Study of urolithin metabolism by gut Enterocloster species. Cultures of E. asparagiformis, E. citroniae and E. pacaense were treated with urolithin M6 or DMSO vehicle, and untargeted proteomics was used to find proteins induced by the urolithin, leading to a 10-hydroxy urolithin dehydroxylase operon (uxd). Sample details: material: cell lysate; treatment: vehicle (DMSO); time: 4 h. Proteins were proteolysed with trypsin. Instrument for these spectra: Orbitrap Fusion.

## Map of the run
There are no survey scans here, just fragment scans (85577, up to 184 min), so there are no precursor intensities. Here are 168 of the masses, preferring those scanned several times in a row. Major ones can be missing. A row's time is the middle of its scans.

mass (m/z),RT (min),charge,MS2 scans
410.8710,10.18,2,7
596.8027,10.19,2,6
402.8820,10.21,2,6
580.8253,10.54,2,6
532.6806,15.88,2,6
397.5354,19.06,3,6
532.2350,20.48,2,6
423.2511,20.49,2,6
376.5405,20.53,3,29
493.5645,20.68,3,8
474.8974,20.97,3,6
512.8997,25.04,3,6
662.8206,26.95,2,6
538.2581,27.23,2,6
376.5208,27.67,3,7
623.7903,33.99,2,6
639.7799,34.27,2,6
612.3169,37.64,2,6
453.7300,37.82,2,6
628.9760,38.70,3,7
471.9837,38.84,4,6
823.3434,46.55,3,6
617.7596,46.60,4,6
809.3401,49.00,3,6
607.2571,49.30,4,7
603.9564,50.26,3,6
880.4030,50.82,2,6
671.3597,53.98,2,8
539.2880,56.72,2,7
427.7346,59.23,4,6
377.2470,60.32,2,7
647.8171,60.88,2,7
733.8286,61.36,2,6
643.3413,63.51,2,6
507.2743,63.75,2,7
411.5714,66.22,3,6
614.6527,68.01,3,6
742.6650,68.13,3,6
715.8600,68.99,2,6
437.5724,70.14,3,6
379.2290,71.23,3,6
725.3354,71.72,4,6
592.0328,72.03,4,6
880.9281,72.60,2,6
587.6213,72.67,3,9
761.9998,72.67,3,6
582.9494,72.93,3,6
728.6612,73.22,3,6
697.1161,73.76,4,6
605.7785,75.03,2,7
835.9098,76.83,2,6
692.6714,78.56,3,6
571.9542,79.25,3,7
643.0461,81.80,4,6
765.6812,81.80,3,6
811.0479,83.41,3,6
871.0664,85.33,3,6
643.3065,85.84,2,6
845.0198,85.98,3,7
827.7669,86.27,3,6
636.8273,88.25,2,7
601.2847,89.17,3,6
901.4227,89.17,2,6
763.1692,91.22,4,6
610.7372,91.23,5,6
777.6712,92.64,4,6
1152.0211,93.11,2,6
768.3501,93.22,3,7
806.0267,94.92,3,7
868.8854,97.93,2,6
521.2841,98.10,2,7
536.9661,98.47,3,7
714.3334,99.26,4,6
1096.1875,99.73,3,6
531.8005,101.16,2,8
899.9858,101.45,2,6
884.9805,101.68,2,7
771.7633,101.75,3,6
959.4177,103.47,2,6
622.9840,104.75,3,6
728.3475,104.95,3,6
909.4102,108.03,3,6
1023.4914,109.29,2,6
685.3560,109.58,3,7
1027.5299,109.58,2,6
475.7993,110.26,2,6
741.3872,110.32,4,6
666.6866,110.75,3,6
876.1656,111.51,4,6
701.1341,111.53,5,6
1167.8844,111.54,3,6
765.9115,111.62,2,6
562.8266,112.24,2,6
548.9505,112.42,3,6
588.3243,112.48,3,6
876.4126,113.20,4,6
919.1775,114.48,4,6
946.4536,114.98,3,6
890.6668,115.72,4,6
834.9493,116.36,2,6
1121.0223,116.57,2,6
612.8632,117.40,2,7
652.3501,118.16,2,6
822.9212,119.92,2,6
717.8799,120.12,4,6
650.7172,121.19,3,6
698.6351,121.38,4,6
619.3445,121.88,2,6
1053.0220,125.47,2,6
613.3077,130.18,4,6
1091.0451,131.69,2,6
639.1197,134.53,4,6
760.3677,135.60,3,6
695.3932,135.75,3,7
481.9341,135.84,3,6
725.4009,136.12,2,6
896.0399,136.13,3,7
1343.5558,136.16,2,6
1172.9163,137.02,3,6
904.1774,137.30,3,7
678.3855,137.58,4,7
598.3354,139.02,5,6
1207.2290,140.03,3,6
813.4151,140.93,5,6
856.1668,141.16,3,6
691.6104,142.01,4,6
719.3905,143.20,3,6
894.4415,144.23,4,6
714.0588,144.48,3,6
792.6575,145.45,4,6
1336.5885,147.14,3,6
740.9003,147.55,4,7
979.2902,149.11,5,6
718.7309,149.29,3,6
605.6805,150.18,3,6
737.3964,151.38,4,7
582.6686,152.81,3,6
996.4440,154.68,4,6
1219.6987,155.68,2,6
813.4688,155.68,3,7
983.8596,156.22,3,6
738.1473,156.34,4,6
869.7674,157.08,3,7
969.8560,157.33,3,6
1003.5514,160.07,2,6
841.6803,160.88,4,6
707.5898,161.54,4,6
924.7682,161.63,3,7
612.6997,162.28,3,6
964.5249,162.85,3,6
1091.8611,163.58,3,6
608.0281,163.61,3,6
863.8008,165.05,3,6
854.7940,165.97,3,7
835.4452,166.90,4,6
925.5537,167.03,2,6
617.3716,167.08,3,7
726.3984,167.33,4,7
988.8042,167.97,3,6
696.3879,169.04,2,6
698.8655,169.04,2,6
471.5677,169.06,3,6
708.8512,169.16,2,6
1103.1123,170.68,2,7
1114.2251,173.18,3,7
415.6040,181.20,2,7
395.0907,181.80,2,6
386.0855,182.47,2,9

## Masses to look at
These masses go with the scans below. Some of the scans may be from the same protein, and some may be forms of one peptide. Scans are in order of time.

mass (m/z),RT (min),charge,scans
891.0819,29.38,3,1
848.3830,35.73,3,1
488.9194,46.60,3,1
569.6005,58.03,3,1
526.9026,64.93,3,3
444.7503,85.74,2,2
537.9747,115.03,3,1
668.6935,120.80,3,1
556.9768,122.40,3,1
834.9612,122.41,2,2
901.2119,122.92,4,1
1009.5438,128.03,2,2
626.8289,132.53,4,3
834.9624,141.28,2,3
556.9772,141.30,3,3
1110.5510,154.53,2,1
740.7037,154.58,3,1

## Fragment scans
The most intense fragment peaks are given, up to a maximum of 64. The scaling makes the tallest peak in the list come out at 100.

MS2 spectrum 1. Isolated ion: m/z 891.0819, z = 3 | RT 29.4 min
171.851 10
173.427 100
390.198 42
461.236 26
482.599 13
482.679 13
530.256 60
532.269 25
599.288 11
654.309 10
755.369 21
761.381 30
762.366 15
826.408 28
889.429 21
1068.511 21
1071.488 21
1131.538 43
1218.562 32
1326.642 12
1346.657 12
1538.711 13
Possible identities:
  KQSGEPGAAGGQQEQSGGQQTQAAGGEK [0.90]
Identified fragments: b5 = 530.26 | y12 = 1131.54 | y4 = 390.20 | y13 = 1218.56 | y8 = 761.38 | b9 = 826.41 | y5 = 461.24 | y6 = 532.27 | b12 = 1068.51 | b8 = 755.37 | y9 = 889.43 | y23++ = 1071.49 | b14-H2O++ = 654.31

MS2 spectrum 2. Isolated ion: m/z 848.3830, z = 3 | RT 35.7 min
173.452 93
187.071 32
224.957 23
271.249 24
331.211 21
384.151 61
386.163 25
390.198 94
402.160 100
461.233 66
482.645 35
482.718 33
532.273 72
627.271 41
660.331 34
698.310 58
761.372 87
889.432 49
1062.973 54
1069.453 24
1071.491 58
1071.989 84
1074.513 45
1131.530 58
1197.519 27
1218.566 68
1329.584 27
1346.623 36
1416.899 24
Relative to scan 1, the neutral mass is about 128.10 Da lighter. Recurring here: that scan's y4, y5, y6, y8, y9, y12, y13 and y23++. Shifted by that mass: scan 1's b5 to 402.16 (b4 here), b8 to 627.27 (b7 here), b9 to 698.31 (b8 here).
Possible identities:
  QSGEPGAAGGQQEQSGGQQTQAAGGEK [0.98]
Identified fragments: b4 = 402.16 | y4 = 390.20 | y8 = 761.37 | y23++ iso1 = 1071.99 | y6 = 532.27 | y13 = 1218.57 | y5 = 461.23 | b4-H2O = 384.15 | y12 = 1131.53 | y23++ = 1071.49 | b8 = 698.31 | y23-NH3++ = 1062.97 | y9 = 889.43 | y11 = 1074.51 | b7 = 627.27 | y14 = 1346.62 | y7 = 660.33 | GE internal = 187.07 | b13 = 1197.52 | y14-NH3 = 1329.58 | QQE internal = 386.16

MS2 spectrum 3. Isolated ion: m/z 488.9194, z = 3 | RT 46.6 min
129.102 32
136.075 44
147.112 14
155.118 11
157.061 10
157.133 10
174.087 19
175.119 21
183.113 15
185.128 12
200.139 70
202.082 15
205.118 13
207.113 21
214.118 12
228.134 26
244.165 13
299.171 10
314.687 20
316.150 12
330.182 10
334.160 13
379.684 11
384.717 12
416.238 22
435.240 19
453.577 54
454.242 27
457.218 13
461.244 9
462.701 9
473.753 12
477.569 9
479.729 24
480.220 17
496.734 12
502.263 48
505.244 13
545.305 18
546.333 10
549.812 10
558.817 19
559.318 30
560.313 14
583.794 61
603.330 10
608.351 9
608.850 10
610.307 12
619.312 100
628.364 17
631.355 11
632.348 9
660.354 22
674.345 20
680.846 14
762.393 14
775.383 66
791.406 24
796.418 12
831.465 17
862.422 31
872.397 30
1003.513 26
Possible identities:
  NLAYGDGLDDKKR [0.99]
Identified fragments: y11++ = 619.31 | a2 = 200.14 | y10++ = 583.79 | y9++ = 502.26 | imm(Y) = 136.08 | y9 = 1003.51 | b2 = 228.13 | y7++ = 416.24 | y1 = 175.12 | y7 = 831.47 | y11-H2O++ = 610.31 | y8++ = 473.75 | y4 = 546.33 | b3 = 299.17
Probably co-isolated: VNMAVANTR, charge 2, m/z 488.26; its peaks: b2 = 214.12 | y4 = 461.24 | y5 = 560.31 | y6 = 631.36 | y7 = 762.39

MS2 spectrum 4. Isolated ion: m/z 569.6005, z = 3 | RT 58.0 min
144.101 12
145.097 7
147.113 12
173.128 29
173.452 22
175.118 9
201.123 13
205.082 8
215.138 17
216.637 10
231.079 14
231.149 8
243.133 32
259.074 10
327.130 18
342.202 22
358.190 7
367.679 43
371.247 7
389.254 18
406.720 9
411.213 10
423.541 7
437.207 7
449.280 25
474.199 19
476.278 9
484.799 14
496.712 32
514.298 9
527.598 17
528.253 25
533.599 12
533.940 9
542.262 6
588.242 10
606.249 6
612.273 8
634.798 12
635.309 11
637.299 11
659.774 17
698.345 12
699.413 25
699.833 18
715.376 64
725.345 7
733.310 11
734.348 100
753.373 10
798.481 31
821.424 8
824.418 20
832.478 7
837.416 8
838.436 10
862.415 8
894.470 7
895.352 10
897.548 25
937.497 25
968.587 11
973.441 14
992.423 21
Possible identities:
  KIFPNDPC[+58.0055]PC[+58.0055]GSGKK [0.90]
Identified fragments: y7 = 734.35 | b6 = 715.38 | y7++ = 367.68 | y9++ = 496.71 | y9 = 992.42 | FPND internal = 474.20 | PND internal = 327.13 | b3 = 389.25 | y12++ = 659.77 | b8 = 973.44 | y1 = 147.11 | b6-NH3 = 698.35 | y6 = 637.30 | y13++ = 733.31 | y8 = 895.35 | PC[+58.0055]GSGK internal = 588.24 | y5 = 476.28 | b7++ = 406.72 | b6++ = 358.19 | b3-H2O = 371.25

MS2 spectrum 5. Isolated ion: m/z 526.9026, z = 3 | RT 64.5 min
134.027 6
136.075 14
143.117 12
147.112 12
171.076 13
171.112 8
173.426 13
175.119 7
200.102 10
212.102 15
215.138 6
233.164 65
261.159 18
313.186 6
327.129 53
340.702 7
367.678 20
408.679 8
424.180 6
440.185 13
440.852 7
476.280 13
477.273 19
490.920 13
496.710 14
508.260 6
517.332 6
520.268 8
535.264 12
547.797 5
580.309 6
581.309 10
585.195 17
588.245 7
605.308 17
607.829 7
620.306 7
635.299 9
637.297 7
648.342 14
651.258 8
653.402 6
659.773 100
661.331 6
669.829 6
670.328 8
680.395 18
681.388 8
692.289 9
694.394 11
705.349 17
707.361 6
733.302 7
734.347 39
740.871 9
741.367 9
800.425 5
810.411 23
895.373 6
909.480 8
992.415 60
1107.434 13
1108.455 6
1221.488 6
Against scan 4, this peptide measures about 128.09 Da lighter. Shared peaks include that scan's y6, y7, y7++, y8, y9, y9++, y12++ and y13++. Moved by the same mass: scan 4's b3 to 261.16 (b2 here).
Possible identities:
  IFPNDPC[+58.0055]PC[+58.0055]GSGKK [0.90]
Identified fragments: y12++ = 659.77 | a2 = 233.16 | y9 = 992.42 | PND internal = 327.13 | y7 = 734.35 | y7++ = 367.68 | b2 = 261.16 | PNDPC[+58.0055] internal = 585.20 | PN internal = 212.10 | y9++ = 496.71 | y10 = 1107.43 | y12+++ = 440.19 | y5 = 476.28 | y1 = 147.11 | y12-NH3++ = 651.26 | PC[+58.0055]GSGK internal = 588.25 | y13++ = 733.30 | y6 = 637.30 | y8 = 895.37 | PNDP internal = 424.18 | y11 = 1221.49

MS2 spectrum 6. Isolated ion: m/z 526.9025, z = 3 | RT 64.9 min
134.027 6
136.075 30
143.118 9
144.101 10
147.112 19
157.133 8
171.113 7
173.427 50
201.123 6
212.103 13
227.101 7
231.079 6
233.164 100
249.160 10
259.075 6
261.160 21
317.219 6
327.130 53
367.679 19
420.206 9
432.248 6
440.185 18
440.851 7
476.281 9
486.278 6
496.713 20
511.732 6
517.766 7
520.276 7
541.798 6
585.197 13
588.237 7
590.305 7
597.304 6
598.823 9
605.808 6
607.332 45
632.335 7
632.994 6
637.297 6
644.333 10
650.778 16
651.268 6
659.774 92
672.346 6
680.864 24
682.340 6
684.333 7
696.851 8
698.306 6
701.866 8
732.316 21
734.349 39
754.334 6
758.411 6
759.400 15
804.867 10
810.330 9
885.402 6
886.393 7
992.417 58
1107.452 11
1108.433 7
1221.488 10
The same precursor as scan 5 and at about the same time. The peaks in common include scan 5's y7, y7++, y9, y9++, y10, y11, y12++ and y12+++.
Possible identities:
  IFPNDPC[+58.0055]PC[+58.0055]GSGKK [0.90]
Identified fragments: a2 = 233.16 | y12++ = 659.77 | y9 = 992.42 | PND internal = 327.13 | y7 = 734.35 | b2 = 261.16 | y9++ = 496.71 | y1 = 147.11 | y7++ = 367.68 | y12+++ = 440.19 | PN internal = 212.10 | PNDPC[+58.0055] internal = 585.20 | y10 = 1107.45 | y11 = 1221.49 | y5 = 476.28 | b6 = 684.33 | PC[+58.0055]-CO internal = 231.08 | y6 = 637.30 | PC[+58.0055] internal = 259.08

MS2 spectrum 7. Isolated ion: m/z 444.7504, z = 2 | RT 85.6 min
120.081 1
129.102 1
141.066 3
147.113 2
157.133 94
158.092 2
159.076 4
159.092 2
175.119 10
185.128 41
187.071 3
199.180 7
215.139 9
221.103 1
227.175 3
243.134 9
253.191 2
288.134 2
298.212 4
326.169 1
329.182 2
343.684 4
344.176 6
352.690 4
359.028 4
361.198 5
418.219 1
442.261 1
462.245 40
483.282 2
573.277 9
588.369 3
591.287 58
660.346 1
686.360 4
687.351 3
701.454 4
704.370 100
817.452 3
Possible identities:
  ALLETWR [0.99]
Identified fragments: y5 = 704.37 | a2 = 157.13 | y4 = 591.29 | b2 = 185.13 | y3 = 462.25 | y1 = 175.12 | LE-CO internal = 215.14 | LE internal = 243.13 | y4-H2O = 573.28 | LL-CO internal = 199.18 | y2 = 361.20 | y5-H2O++ = 343.68 | y5++ = 352.69 | b3 = 298.21 | y5-H2O = 686.36 | y5-NH3 = 687.35 | LL internal = 227.18 | y6 = 817.45 | imm(W) = 159.09 | TW internal = 288.13 | y1-NH3 = 158.09

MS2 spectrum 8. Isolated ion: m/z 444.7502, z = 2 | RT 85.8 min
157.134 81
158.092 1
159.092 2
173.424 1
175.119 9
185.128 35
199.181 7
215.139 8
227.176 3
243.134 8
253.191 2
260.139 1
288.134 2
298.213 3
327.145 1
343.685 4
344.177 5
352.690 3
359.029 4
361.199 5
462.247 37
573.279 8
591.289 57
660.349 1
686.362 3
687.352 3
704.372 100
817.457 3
Same precursor as scan 7 and at about the same time. Recurring here: scan 7's b3, y1, y2, y3, y4, y5, y5++ and y6.
Possible identities:
  ALLETWR [0.99]
Identified fragments: y5 = 704.37 | a2 = 157.13 | y4 = 591.29 | y3 = 462.25 | b2 = 185.13 | y1 = 175.12 | y4-H2O = 573.28 | LE-CO internal = 215.14 | LE internal = 243.13 | LL-CO internal = 199.18 | y2 = 361.20 | y5-H2O++ = 343.69 | y5-H2O = 686.36 | y5++ = 352.69 | b3 = 298.21 | y5-NH3 = 687.35 | LL internal = 227.18 | y6 = 817.46 | TW internal = 288.13 | imm(W) = 159.09 | TW-CO internal = 260.14 | y1-NH3 = 158.09

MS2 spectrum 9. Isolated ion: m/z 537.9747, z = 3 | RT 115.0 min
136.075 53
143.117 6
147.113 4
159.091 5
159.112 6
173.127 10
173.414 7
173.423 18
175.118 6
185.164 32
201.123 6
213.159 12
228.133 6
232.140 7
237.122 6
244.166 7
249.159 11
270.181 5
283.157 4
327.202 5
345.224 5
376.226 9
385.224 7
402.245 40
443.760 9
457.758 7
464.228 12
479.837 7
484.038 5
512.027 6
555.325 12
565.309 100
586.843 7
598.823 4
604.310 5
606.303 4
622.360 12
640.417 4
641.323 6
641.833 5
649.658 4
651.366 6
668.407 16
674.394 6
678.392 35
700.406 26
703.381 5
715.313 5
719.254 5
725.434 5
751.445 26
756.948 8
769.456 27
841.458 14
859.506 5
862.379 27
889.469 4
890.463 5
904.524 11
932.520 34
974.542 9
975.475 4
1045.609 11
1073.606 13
Possible identities: unknown
Part of the spectrum fits: RVEIGLTYIYGIGR, charge 3, m/z 537.31; its peaks: y1 = 175.12 | y2 = 232.14 | y3 = 345.22 | y4 = 402.25 | b5 = 555.33 | y5 = 565.31 | b6 = 668.41 | y6 = 678.39 | b7 = 769.46 | y7 = 841.46 | b8 = 932.52 | b9 = 1045.61

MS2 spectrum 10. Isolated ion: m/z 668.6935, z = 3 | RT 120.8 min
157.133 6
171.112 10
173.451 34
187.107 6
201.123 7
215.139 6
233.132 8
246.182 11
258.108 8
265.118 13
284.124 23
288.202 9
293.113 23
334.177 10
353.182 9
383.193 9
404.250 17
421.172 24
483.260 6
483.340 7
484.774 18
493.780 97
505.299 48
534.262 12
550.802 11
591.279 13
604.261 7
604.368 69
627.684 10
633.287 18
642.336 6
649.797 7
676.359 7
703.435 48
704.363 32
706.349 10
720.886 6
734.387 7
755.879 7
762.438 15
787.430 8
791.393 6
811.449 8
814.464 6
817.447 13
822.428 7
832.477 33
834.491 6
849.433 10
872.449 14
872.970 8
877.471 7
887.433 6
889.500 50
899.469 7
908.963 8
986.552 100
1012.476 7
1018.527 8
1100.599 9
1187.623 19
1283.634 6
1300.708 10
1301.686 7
Possible identities:
  GIYEQILSNPGEVVTGTVK [0.99]
Identified fragments: y10 = 986.55 | y10++ = 493.78 | y6 = 604.37 | y9 = 889.50 | y5 = 505.30 | y7 = 703.44 | y8 = 832.48 | b6 = 704.36 | YEQ internal = 421.17 | PGE internal = 284.12 | YE internal = 293.11 | y12 = 1187.62 | y10-H2O++ = 484.77 | y4 = 404.25 | b7 = 817.45 | b5 = 591.28 | YE-CO internal = 265.12 | y11++ = 550.80 | y2 = 246.18 | b2 = 171.11 | b3 = 334.18 | y13 = 1300.71 | y11 = 1100.60 | PGEV internal = 383.19 | y17-NH3++ = 908.96 | b9 = 1018.53 | EQ internal = 258.11 | LS internal = 201.12 | y8-H2O = 814.46 | b12-H2O = 1283.63

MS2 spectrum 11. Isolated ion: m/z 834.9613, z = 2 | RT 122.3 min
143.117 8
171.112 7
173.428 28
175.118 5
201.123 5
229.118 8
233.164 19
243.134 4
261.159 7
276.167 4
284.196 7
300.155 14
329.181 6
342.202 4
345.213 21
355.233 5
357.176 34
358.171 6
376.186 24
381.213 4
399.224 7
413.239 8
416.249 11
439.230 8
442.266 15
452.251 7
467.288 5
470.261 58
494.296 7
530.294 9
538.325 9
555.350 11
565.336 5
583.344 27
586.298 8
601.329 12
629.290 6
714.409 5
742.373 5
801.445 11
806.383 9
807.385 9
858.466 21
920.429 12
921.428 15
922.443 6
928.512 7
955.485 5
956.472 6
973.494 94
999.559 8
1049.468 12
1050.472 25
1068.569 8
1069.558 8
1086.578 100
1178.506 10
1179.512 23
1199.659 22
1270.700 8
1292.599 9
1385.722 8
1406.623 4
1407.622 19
Possible identities:
  GIIDAILDGSIANAPTK [0.75]
Identified fragments: y11 = 1086.58 | y10 = 973.49 | b5 = 470.26 | b6 = 583.34 | y12 = 1199.66 | y3 = 345.21 | y9 = 858.47 | a5 = 442.27 | IDA internal = 300.16 | y6 = 601.33 | y4 = 416.25 | y8 = 801.45 | a6 = 555.35 | y5 = 530.29 | y13 = 1270.70 | ID internal = 229.12 | IIDA internal = 413.24 | y14 = 1385.72 | y11-NH3 = 1069.56 | a2 = 143.12 | y11-H2O = 1068.57 | b4 = 399.22 | b2 = 171.11 | b3 = 284.20 | b5-H2O = 452.25 | y10-NH3 = 956.47 | GSIA internal = 329.18 | y10-H2O = 955.49 | b6-H2O = 565.34 | y7 = 714.41 | SI internal = 201.12 | IID internal = 342.20 | b4-H2O = 381.21

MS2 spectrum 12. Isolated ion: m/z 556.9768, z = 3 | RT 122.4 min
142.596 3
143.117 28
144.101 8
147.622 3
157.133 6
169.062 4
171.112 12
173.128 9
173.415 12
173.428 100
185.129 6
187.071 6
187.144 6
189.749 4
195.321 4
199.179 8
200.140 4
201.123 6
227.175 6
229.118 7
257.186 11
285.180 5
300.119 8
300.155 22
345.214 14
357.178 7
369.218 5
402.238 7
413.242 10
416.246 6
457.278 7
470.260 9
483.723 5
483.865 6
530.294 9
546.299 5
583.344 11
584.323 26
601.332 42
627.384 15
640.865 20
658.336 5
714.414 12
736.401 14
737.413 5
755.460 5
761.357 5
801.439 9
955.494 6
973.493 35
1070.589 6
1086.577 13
Possible identities:
  GIIDAILDGSIANAPTK [0.75]
Identified fragments: y6 = 601.33 | y10 = 973.49 | a2 = 143.12 | IDA internal = 300.16 | y3 = 345.21 | y11 = 1086.58 | b2 = 171.11 | y7 = 714.41 | b6 = 583.34 | y8 = 801.44 | y5 = 530.29 | b5 = 470.26 | y4 = 416.25

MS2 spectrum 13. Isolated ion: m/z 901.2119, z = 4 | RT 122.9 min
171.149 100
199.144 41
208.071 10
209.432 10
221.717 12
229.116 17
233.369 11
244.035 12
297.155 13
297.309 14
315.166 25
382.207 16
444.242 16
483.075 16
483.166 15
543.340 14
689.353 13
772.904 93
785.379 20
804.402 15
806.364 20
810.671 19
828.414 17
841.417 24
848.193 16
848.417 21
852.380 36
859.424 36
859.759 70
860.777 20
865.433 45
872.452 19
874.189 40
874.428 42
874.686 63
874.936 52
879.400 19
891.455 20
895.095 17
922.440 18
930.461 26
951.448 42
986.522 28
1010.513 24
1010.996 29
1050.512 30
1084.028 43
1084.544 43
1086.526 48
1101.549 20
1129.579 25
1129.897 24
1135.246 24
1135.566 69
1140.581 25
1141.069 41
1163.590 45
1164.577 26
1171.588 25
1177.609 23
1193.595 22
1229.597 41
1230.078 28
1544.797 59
Possible identities:
  VVEDDPVLHPDVLTTLDAQPGQVLVVC[+58.0055]EETGKK [0.90]
Identified fragments: a2 = 171.15 | y14++ = 772.90 | y21-NH3++ = 1135.57 | y14 = 1544.80 | y10 = 1163.59 | y8 = 951.45 | b2 = 199.14 | y7 = 852.38 | y9 = 1050.51 | y18++ = 986.52 | y31+++ = 1135.25 | b10 = 1101.55 | b16++ = 872.45 | y15-NH3++ = 828.41 | PGQV internal = 382.21 | AQP internal = 297.16

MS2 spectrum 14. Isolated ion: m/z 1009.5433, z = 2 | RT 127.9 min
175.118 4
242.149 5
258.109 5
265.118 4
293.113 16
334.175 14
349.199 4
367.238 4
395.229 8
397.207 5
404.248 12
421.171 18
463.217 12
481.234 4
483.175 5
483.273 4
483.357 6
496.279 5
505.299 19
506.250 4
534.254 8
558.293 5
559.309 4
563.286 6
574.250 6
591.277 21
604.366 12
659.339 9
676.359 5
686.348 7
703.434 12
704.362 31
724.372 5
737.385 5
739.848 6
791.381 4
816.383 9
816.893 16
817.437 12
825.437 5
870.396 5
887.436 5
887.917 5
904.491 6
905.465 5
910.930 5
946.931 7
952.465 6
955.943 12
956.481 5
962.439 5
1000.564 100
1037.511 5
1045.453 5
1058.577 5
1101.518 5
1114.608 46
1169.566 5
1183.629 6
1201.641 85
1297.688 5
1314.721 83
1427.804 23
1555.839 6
Possible identities:
  GIYEQILSNPAEVVTGTVK [0.99]
Identified fragments: y10 = 1000.56 | y12 = 1201.64 | y13 = 1314.72 | y11 = 1114.61 | b6 = 704.36 | y14 = 1427.80 | b5 = 591.28 | y5 = 505.30 | YEQ internal = 421.17 | YE internal = 293.11 | b3 = 334.18 | b4 = 463.22 | y4 = 404.25 | y7 = 703.43 | y6 = 604.37 | b7 = 817.44 | IYEQ internal = 534.25 | b6-H2O = 686.35 | y12-H2O = 1183.63 | b5-NH3 = 574.25 | QI internal = 242.15 | EQ internal = 258.11 | PAEV internal = 397.21 | y13-NH3 = 1297.69 | PAEVV internal = 496.28 | YE-CO internal = 265.12

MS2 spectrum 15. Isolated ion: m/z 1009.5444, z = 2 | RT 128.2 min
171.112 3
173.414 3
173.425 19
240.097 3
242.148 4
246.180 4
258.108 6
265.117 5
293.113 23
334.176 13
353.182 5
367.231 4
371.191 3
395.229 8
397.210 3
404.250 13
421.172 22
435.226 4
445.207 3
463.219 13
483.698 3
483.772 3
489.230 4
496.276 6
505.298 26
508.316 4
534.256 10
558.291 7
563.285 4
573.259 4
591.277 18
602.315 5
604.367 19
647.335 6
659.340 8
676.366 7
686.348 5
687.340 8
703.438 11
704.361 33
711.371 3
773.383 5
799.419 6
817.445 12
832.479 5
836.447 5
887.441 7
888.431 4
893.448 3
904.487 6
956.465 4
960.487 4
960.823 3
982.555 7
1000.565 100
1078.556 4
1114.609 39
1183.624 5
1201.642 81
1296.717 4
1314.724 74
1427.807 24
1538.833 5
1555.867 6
Same precursor as scan 14 and at about the same time. The peaks in common include that scan's y5, y6, y7, y10, y11, y12, y13 and y14.
Possible identities:
  GIYEQILSNPAEVVTGTVK [0.99]
Identified fragments: y10 = 1000.57 | y12 = 1201.64 | y13 = 1314.72 | y11 = 1114.61 | b6 = 704.36 | y5 = 505.30 | y14 = 1427.81 | YE internal = 293.11 | YEQ internal = 421.17 | y6 = 604.37 | b5 = 591.28 | b3 = 334.18 | b4 = 463.22 | y4 = 404.25 | b7 = 817.45 | y7 = 703.44 | IYEQ internal = 534.26 | b6-NH3 = 687.34 | a6 = 676.37 | y10-H2O = 982.56 | EQ internal = 258.11 | y15 = 1555.87 | PAEVV internal = 496.28 | YE-CO internal = 265.12 | y15-NH3 = 1538.83 | y12-H2O = 1183.62 | y8 = 832.48 | b6-H2O = 686.35 | EQI-H2O internal = 353.18 | y13-H2O = 1296.72 | y2 = 246.18 | QI internal = 242.15 | a5 = 563.29 | a4 = 435.23 | b2 = 171.11 | b4-H2O = 445.21 | EQ-H2O internal = 240.10 | EQI internal = 371.19 | PAEV internal = 397.21

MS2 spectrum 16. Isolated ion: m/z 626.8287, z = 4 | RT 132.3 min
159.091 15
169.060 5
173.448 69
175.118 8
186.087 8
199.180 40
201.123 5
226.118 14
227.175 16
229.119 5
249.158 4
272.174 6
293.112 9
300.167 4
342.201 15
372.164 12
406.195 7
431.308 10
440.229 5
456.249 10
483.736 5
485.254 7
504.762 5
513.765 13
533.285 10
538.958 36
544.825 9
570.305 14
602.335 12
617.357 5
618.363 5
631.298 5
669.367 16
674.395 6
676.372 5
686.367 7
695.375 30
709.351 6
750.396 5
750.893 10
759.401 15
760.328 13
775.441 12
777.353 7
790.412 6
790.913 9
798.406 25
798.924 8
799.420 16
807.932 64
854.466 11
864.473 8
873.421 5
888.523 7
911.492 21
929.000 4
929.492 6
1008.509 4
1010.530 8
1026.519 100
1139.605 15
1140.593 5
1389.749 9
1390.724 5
Possible identities:
  ANWLYELPQWDSILTQDKRK [0.99]
Identified fragments: y13++ = 807.93 | IL-CO internal = 199.18 | y13+++ = 538.96 | y11++ = 695.38 | IL internal = 227.18 | y13-NH3++ = 799.42 | imm(W) = 159.09 | y12++ = 759.40 | PQ internal = 226.12 | b6-NH3 = 760.33 | y6 = 775.44 | y10++ = 602.34 | b3 = 372.16 | y12-NH3++ = 750.89 | y3 = 431.31 | YE internal = 293.11 | y11 = 1389.75 | y9++ = 544.83 | b2 = 186.09 | y16++ = 1010.53 | y14++ = 864.47 | y13-H2O++ = 798.92 | y7 = 888.52 | LYE internal = 406.20 | b6 = 777.35 | b4 = 485.25 | y11-H2O++ = 686.37 | y5 = 674.40 | b2-NH3 = 169.06 | SI internal = 201.12 | y12-H2O++ = 750.40 | b7-NH3 = 873.42 | y15++ = 929.00

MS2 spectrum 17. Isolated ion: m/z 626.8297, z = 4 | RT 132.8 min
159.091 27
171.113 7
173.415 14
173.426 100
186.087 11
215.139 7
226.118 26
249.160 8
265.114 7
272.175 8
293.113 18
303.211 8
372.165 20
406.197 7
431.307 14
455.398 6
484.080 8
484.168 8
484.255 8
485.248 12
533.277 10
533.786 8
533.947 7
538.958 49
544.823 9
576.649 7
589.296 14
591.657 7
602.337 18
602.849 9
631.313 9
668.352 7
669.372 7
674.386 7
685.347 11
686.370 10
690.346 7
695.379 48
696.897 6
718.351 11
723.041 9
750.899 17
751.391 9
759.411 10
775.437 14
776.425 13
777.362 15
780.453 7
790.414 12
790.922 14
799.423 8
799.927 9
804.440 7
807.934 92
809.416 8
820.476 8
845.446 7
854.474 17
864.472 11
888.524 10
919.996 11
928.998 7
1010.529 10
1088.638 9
Same precursor as scan 16. Shared peaks include that scan's y10++, y11++, y12++, y13++, y13+++, y14++, y15++ and y16++.
Possible identities:
  ANWLYELPQWDSILTQDKRK [0.99]
Identified fragments: y13++ = 807.93 | y13+++ = 538.96 | y11++ = 695.38 | imm(W) = 159.09 | PQ internal = 226.12 | b3 = 372.17 | YE internal = 293.11 | y10++ = 602.34 | y12-NH3++ = 750.90 | b6 = 777.36 | y6 = 775.44 | y3 = 431.31 | b4 = 485.25 | y14++ = 864.47 | b2 = 186.09 | y15-H2O++ = 920.00 | y7 = 888.52 | y11-H2O++ = 686.37 | y12++ = 759.41 | y16++ = 1010.53 | y9 = 1088.64 | y13-NH3++ iso1 = 799.93 | y9++ = 544.82 | y2 = 303.21 | y13-NH3++ = 799.42 | y15++ = 929.00 | LYE internal = 406.20 | y5 = 674.39 | y14+++ = 576.65 | LT internal = 215.14

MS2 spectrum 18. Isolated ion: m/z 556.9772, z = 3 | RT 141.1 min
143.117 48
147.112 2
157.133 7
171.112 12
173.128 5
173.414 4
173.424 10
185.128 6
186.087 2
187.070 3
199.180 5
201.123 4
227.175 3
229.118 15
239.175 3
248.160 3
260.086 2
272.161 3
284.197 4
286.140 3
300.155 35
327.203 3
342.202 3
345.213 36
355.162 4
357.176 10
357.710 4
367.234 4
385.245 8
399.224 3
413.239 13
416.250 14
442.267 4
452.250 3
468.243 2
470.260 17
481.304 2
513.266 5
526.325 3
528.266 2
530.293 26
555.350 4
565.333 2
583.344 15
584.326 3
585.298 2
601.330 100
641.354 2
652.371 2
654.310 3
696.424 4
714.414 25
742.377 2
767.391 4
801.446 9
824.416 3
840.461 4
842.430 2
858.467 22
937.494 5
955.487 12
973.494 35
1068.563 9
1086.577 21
Possible identities:
  GIIDAILDGSIANAPTK [0.75]
Identified fragments: y6 = 601.33 | a2 = 143.12 | y3 = 345.21 | IDA internal = 300.16 | y10 = 973.49 | y5 = 530.29 | y7 = 714.41 | y9 = 858.47 | y11 = 1086.58 | b5 = 470.26 | ID internal = 229.12 | b6 = 583.34 | y4 = 416.25 | IIDA internal = 413.24 | y10-H2O = 955.49 | b2 = 171.11 | y11-H2O = 1068.56 | y8 = 801.45 | AI-CO internal = 157.13 | AI internal = 185.13 | SI-CO internal = 173.13 | b10-H2O = 937.49 | II-CO internal = 199.18 | y5-NH3 = 513.27 | y7++ = 357.71 | SI internal = 201.12 | a5 = 442.27 | b3 = 284.20 | a6 = 555.35 | y9-H2O = 840.46 | b7 = 696.42 | y2 = 248.16 | y3-H2O = 327.20 | II internal = 227.18 | b4 = 399.22 | IID internal = 342.20 | LDG internal = 286.14 | DA internal = 187.07 | SIA internal = 272.16 | b5-H2O = 452.25 | DGS internal = 260.09 | AN internal = 186.09 | y1 = 147.11 | b6-H2O = 565.33

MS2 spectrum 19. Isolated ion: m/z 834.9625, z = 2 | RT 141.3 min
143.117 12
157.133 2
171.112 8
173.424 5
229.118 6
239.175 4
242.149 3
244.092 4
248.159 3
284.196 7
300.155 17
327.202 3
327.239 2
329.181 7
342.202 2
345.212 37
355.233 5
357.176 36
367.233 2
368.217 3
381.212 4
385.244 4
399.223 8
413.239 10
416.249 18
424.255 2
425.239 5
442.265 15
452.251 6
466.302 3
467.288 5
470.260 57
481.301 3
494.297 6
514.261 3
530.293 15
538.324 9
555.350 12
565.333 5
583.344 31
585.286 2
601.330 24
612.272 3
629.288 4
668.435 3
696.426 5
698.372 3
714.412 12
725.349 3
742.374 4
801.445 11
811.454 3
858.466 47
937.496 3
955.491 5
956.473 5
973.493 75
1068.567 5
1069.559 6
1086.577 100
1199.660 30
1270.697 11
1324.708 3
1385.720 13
Possible identities:
  GIIDAILDGSIANAPTK [0.75]
Identified fragments: y11 = 1086.58 | y10 = 973.49 | b5 = 470.26 | y9 = 858.47 | y3 = 345.21 | b6 = 583.34 | y12 = 1199.66 | y6 = 601.33 | y4 = 416.25 | IDA internal = 300.16 | a5 = 442.27 | y5 = 530.29 | y14 = 1385.72 | a6 = 555.35 | a2 = 143.12 | y7 = 714.41 | y13 = 1270.70 | y8 = 801.45 | IIDA internal = 413.24 | b2 = 171.11 | b4 = 399.22 | b3 = 284.20 | GSIA internal = 329.18 | y11-NH3 = 1069.56 | ID internal = 229.12 | b5-H2O = 452.25 | y11-H2O = 1068.57 | b6-H2O = 565.33 | b7 = 696.43 | y10-NH3 = 956.47 | b4-H2O = 381.21 | y2 = 248.16 | b10-H2O = 937.50 | b8 = 811.45 | y3-H2O = 327.20 | b14 = 1324.71 | a7 = 668.44 | IID internal = 342.20

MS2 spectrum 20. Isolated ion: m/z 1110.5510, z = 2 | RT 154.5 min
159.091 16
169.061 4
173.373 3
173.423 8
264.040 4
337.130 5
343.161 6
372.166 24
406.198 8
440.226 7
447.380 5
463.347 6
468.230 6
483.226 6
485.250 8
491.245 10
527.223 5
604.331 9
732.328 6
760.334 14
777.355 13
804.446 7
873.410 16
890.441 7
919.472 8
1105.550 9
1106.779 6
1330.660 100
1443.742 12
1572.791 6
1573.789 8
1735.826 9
Relative to scan 16, the neutral mass is about 284.20 Da lighter. The peaks in common include scan 16's b3, b4 and b6. Moved by the same mass: scan 16's y6 to 491.25 (y4 here), y7 to 604.33 (y5 here), y11 to 1105.55 (y9 here).
Possible identities:
  ANWLYELPQWDSILTQDK [0.99]
Identified fragments: y11 = 1330.66 | b3 = 372.17 | b7-NH3 = 873.41 | imm(W) = 159.09 | b6-NH3 = 760.33 | b6 = 777.36 | y12 = 1443.74 | y4 = 491.25 | y9 = 1105.55 | y5 = 604.33 | b4 = 485.25 | y8 = 919.47 | y13 iso1 = 1573.79 | LYE internal = 406.20 | y7 = 804.45 | b7 = 890.44 | y13 = 1572.79 | PQWD internal = 527.22 | b2-NH3 = 169.06

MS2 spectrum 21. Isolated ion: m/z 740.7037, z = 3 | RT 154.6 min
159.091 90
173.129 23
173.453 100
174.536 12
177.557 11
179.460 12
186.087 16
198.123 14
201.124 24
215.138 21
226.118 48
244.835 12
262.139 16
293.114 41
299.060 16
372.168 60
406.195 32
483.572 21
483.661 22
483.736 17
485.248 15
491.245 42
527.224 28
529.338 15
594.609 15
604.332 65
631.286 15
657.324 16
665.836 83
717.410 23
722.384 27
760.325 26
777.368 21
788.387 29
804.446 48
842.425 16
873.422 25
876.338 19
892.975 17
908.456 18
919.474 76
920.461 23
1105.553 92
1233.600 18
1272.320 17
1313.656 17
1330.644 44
The same neutral mass as scan 20, in a different charge state and at about the same time. The peaks in common include that scan's b4, b6, y4, y5, y7, y8, y9 and y11.
Possible identities:
  ANWLYELPQWDSILTQDK [0.99]
Identified fragments: y9 = 1105.55 | imm(W) = 159.09 | y11++ = 665.84 | y8 = 919.47 | y5 = 604.33 | b3 = 372.17 | y7 = 804.45 | PQ internal = 226.12 | y11 = 1330.64 | y4 = 491.25 | YE internal = 293.11 | LYE internal = 406.20 | PQWD internal = 527.22 | y12++ = 722.38 | b6-NH3 = 760.33 | b7-NH3 = 873.42 | SI internal = 201.12 | y6 = 717.41 | SI-CO internal = 173.13 | LT internal = 215.14 | b6 = 777.37 | y10 = 1233.60 | y11-NH3 = 1313.66 | y2 = 262.14 | y11-NH3++ = 657.32 | b2 = 186.09 | b5-NH3 = 631.29 | b4 = 485.25 | PQ-CO internal = 198.12

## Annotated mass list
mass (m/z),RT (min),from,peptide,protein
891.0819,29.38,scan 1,KQSGEPGAAGGQQEQSGGQQTQAAGGEK,ABC transporter substrate-binding protein (C0DAD4)
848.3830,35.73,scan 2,QSGEPGAAGGQQEQSGGQQTQAAGGEK,ABC transporter substrate-binding protein (C0DAD4)
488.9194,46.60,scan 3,NLAYGDGLDDKKR,SEC-C domain-containing protein (A0A3E2VJL3)
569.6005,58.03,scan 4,KIFPNDPC[+58.0055]PC[+58.0055]GSGKK,SEC-C domain-containing protein (A0A3E2VJL3)
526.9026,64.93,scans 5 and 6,IFPNDPC[+58.0055]PC[+58.0055]GSGKK,SEC-C domain-containing protein (A0A3E2VJL3)
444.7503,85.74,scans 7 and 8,ALLETWR,SEC-C domain-containing protein (A0A3E2VJL3)
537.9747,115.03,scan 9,not assigned,-
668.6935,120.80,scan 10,GIYEQILSNPGEVVTGTVK,a variant or close relative of SEC-C domain-containing protein (A0A3E2VJL3)
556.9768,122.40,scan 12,GIIDAILDGSIANAPTK (uncertain),-
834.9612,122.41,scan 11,GIIDAILDGSIANAPTK (uncertain),-
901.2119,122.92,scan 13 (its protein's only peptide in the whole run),VVEDDPVLHPDVLTTLDAQPGQVLVVC[+58.0055]EETGKK,ABC-2 type transport system permease protein (A0AA41FEM0) (rests on one peptide)
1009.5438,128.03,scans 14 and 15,GIYEQILSNPAEVVTGTVK,SEC-C domain-containing protein (A0A3E2VJL3)
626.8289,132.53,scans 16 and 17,ANWLYELPQWDSILTQDKRK,SEC-C domain-containing protein (A0A3E2VJL3)
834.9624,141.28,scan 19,GIIDAILDGSIANAPTK (uncertain),-
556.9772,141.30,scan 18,GIIDAILDGSIANAPTK (uncertain),-
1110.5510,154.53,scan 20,ANWLYELPQWDSILTQDK,SEC-C domain-containing protein (A0A3E2VJL3)
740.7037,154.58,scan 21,ANWLYELPQWDSILTQDK,SEC-C domain-containing protein (A0A3E2VJL3)

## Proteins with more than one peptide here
- Scans 1 and 2: 2 peptides of ABC transporter substrate-binding protein (CLOSTASPAR_06237, C0DAD4, [Clostridium] asparagiforme). These scans cover residues 30-57 of its 86 residues.
- Scans 3, 4, 5, 6, 7, 8, 10, 14, 15, 16, 17, 20 and 21: 8 peptides of SEC-C domain-containing protein (ABID13_000646, A0A3E2VJL3, Enterocloster citroniae) or of its close relatives.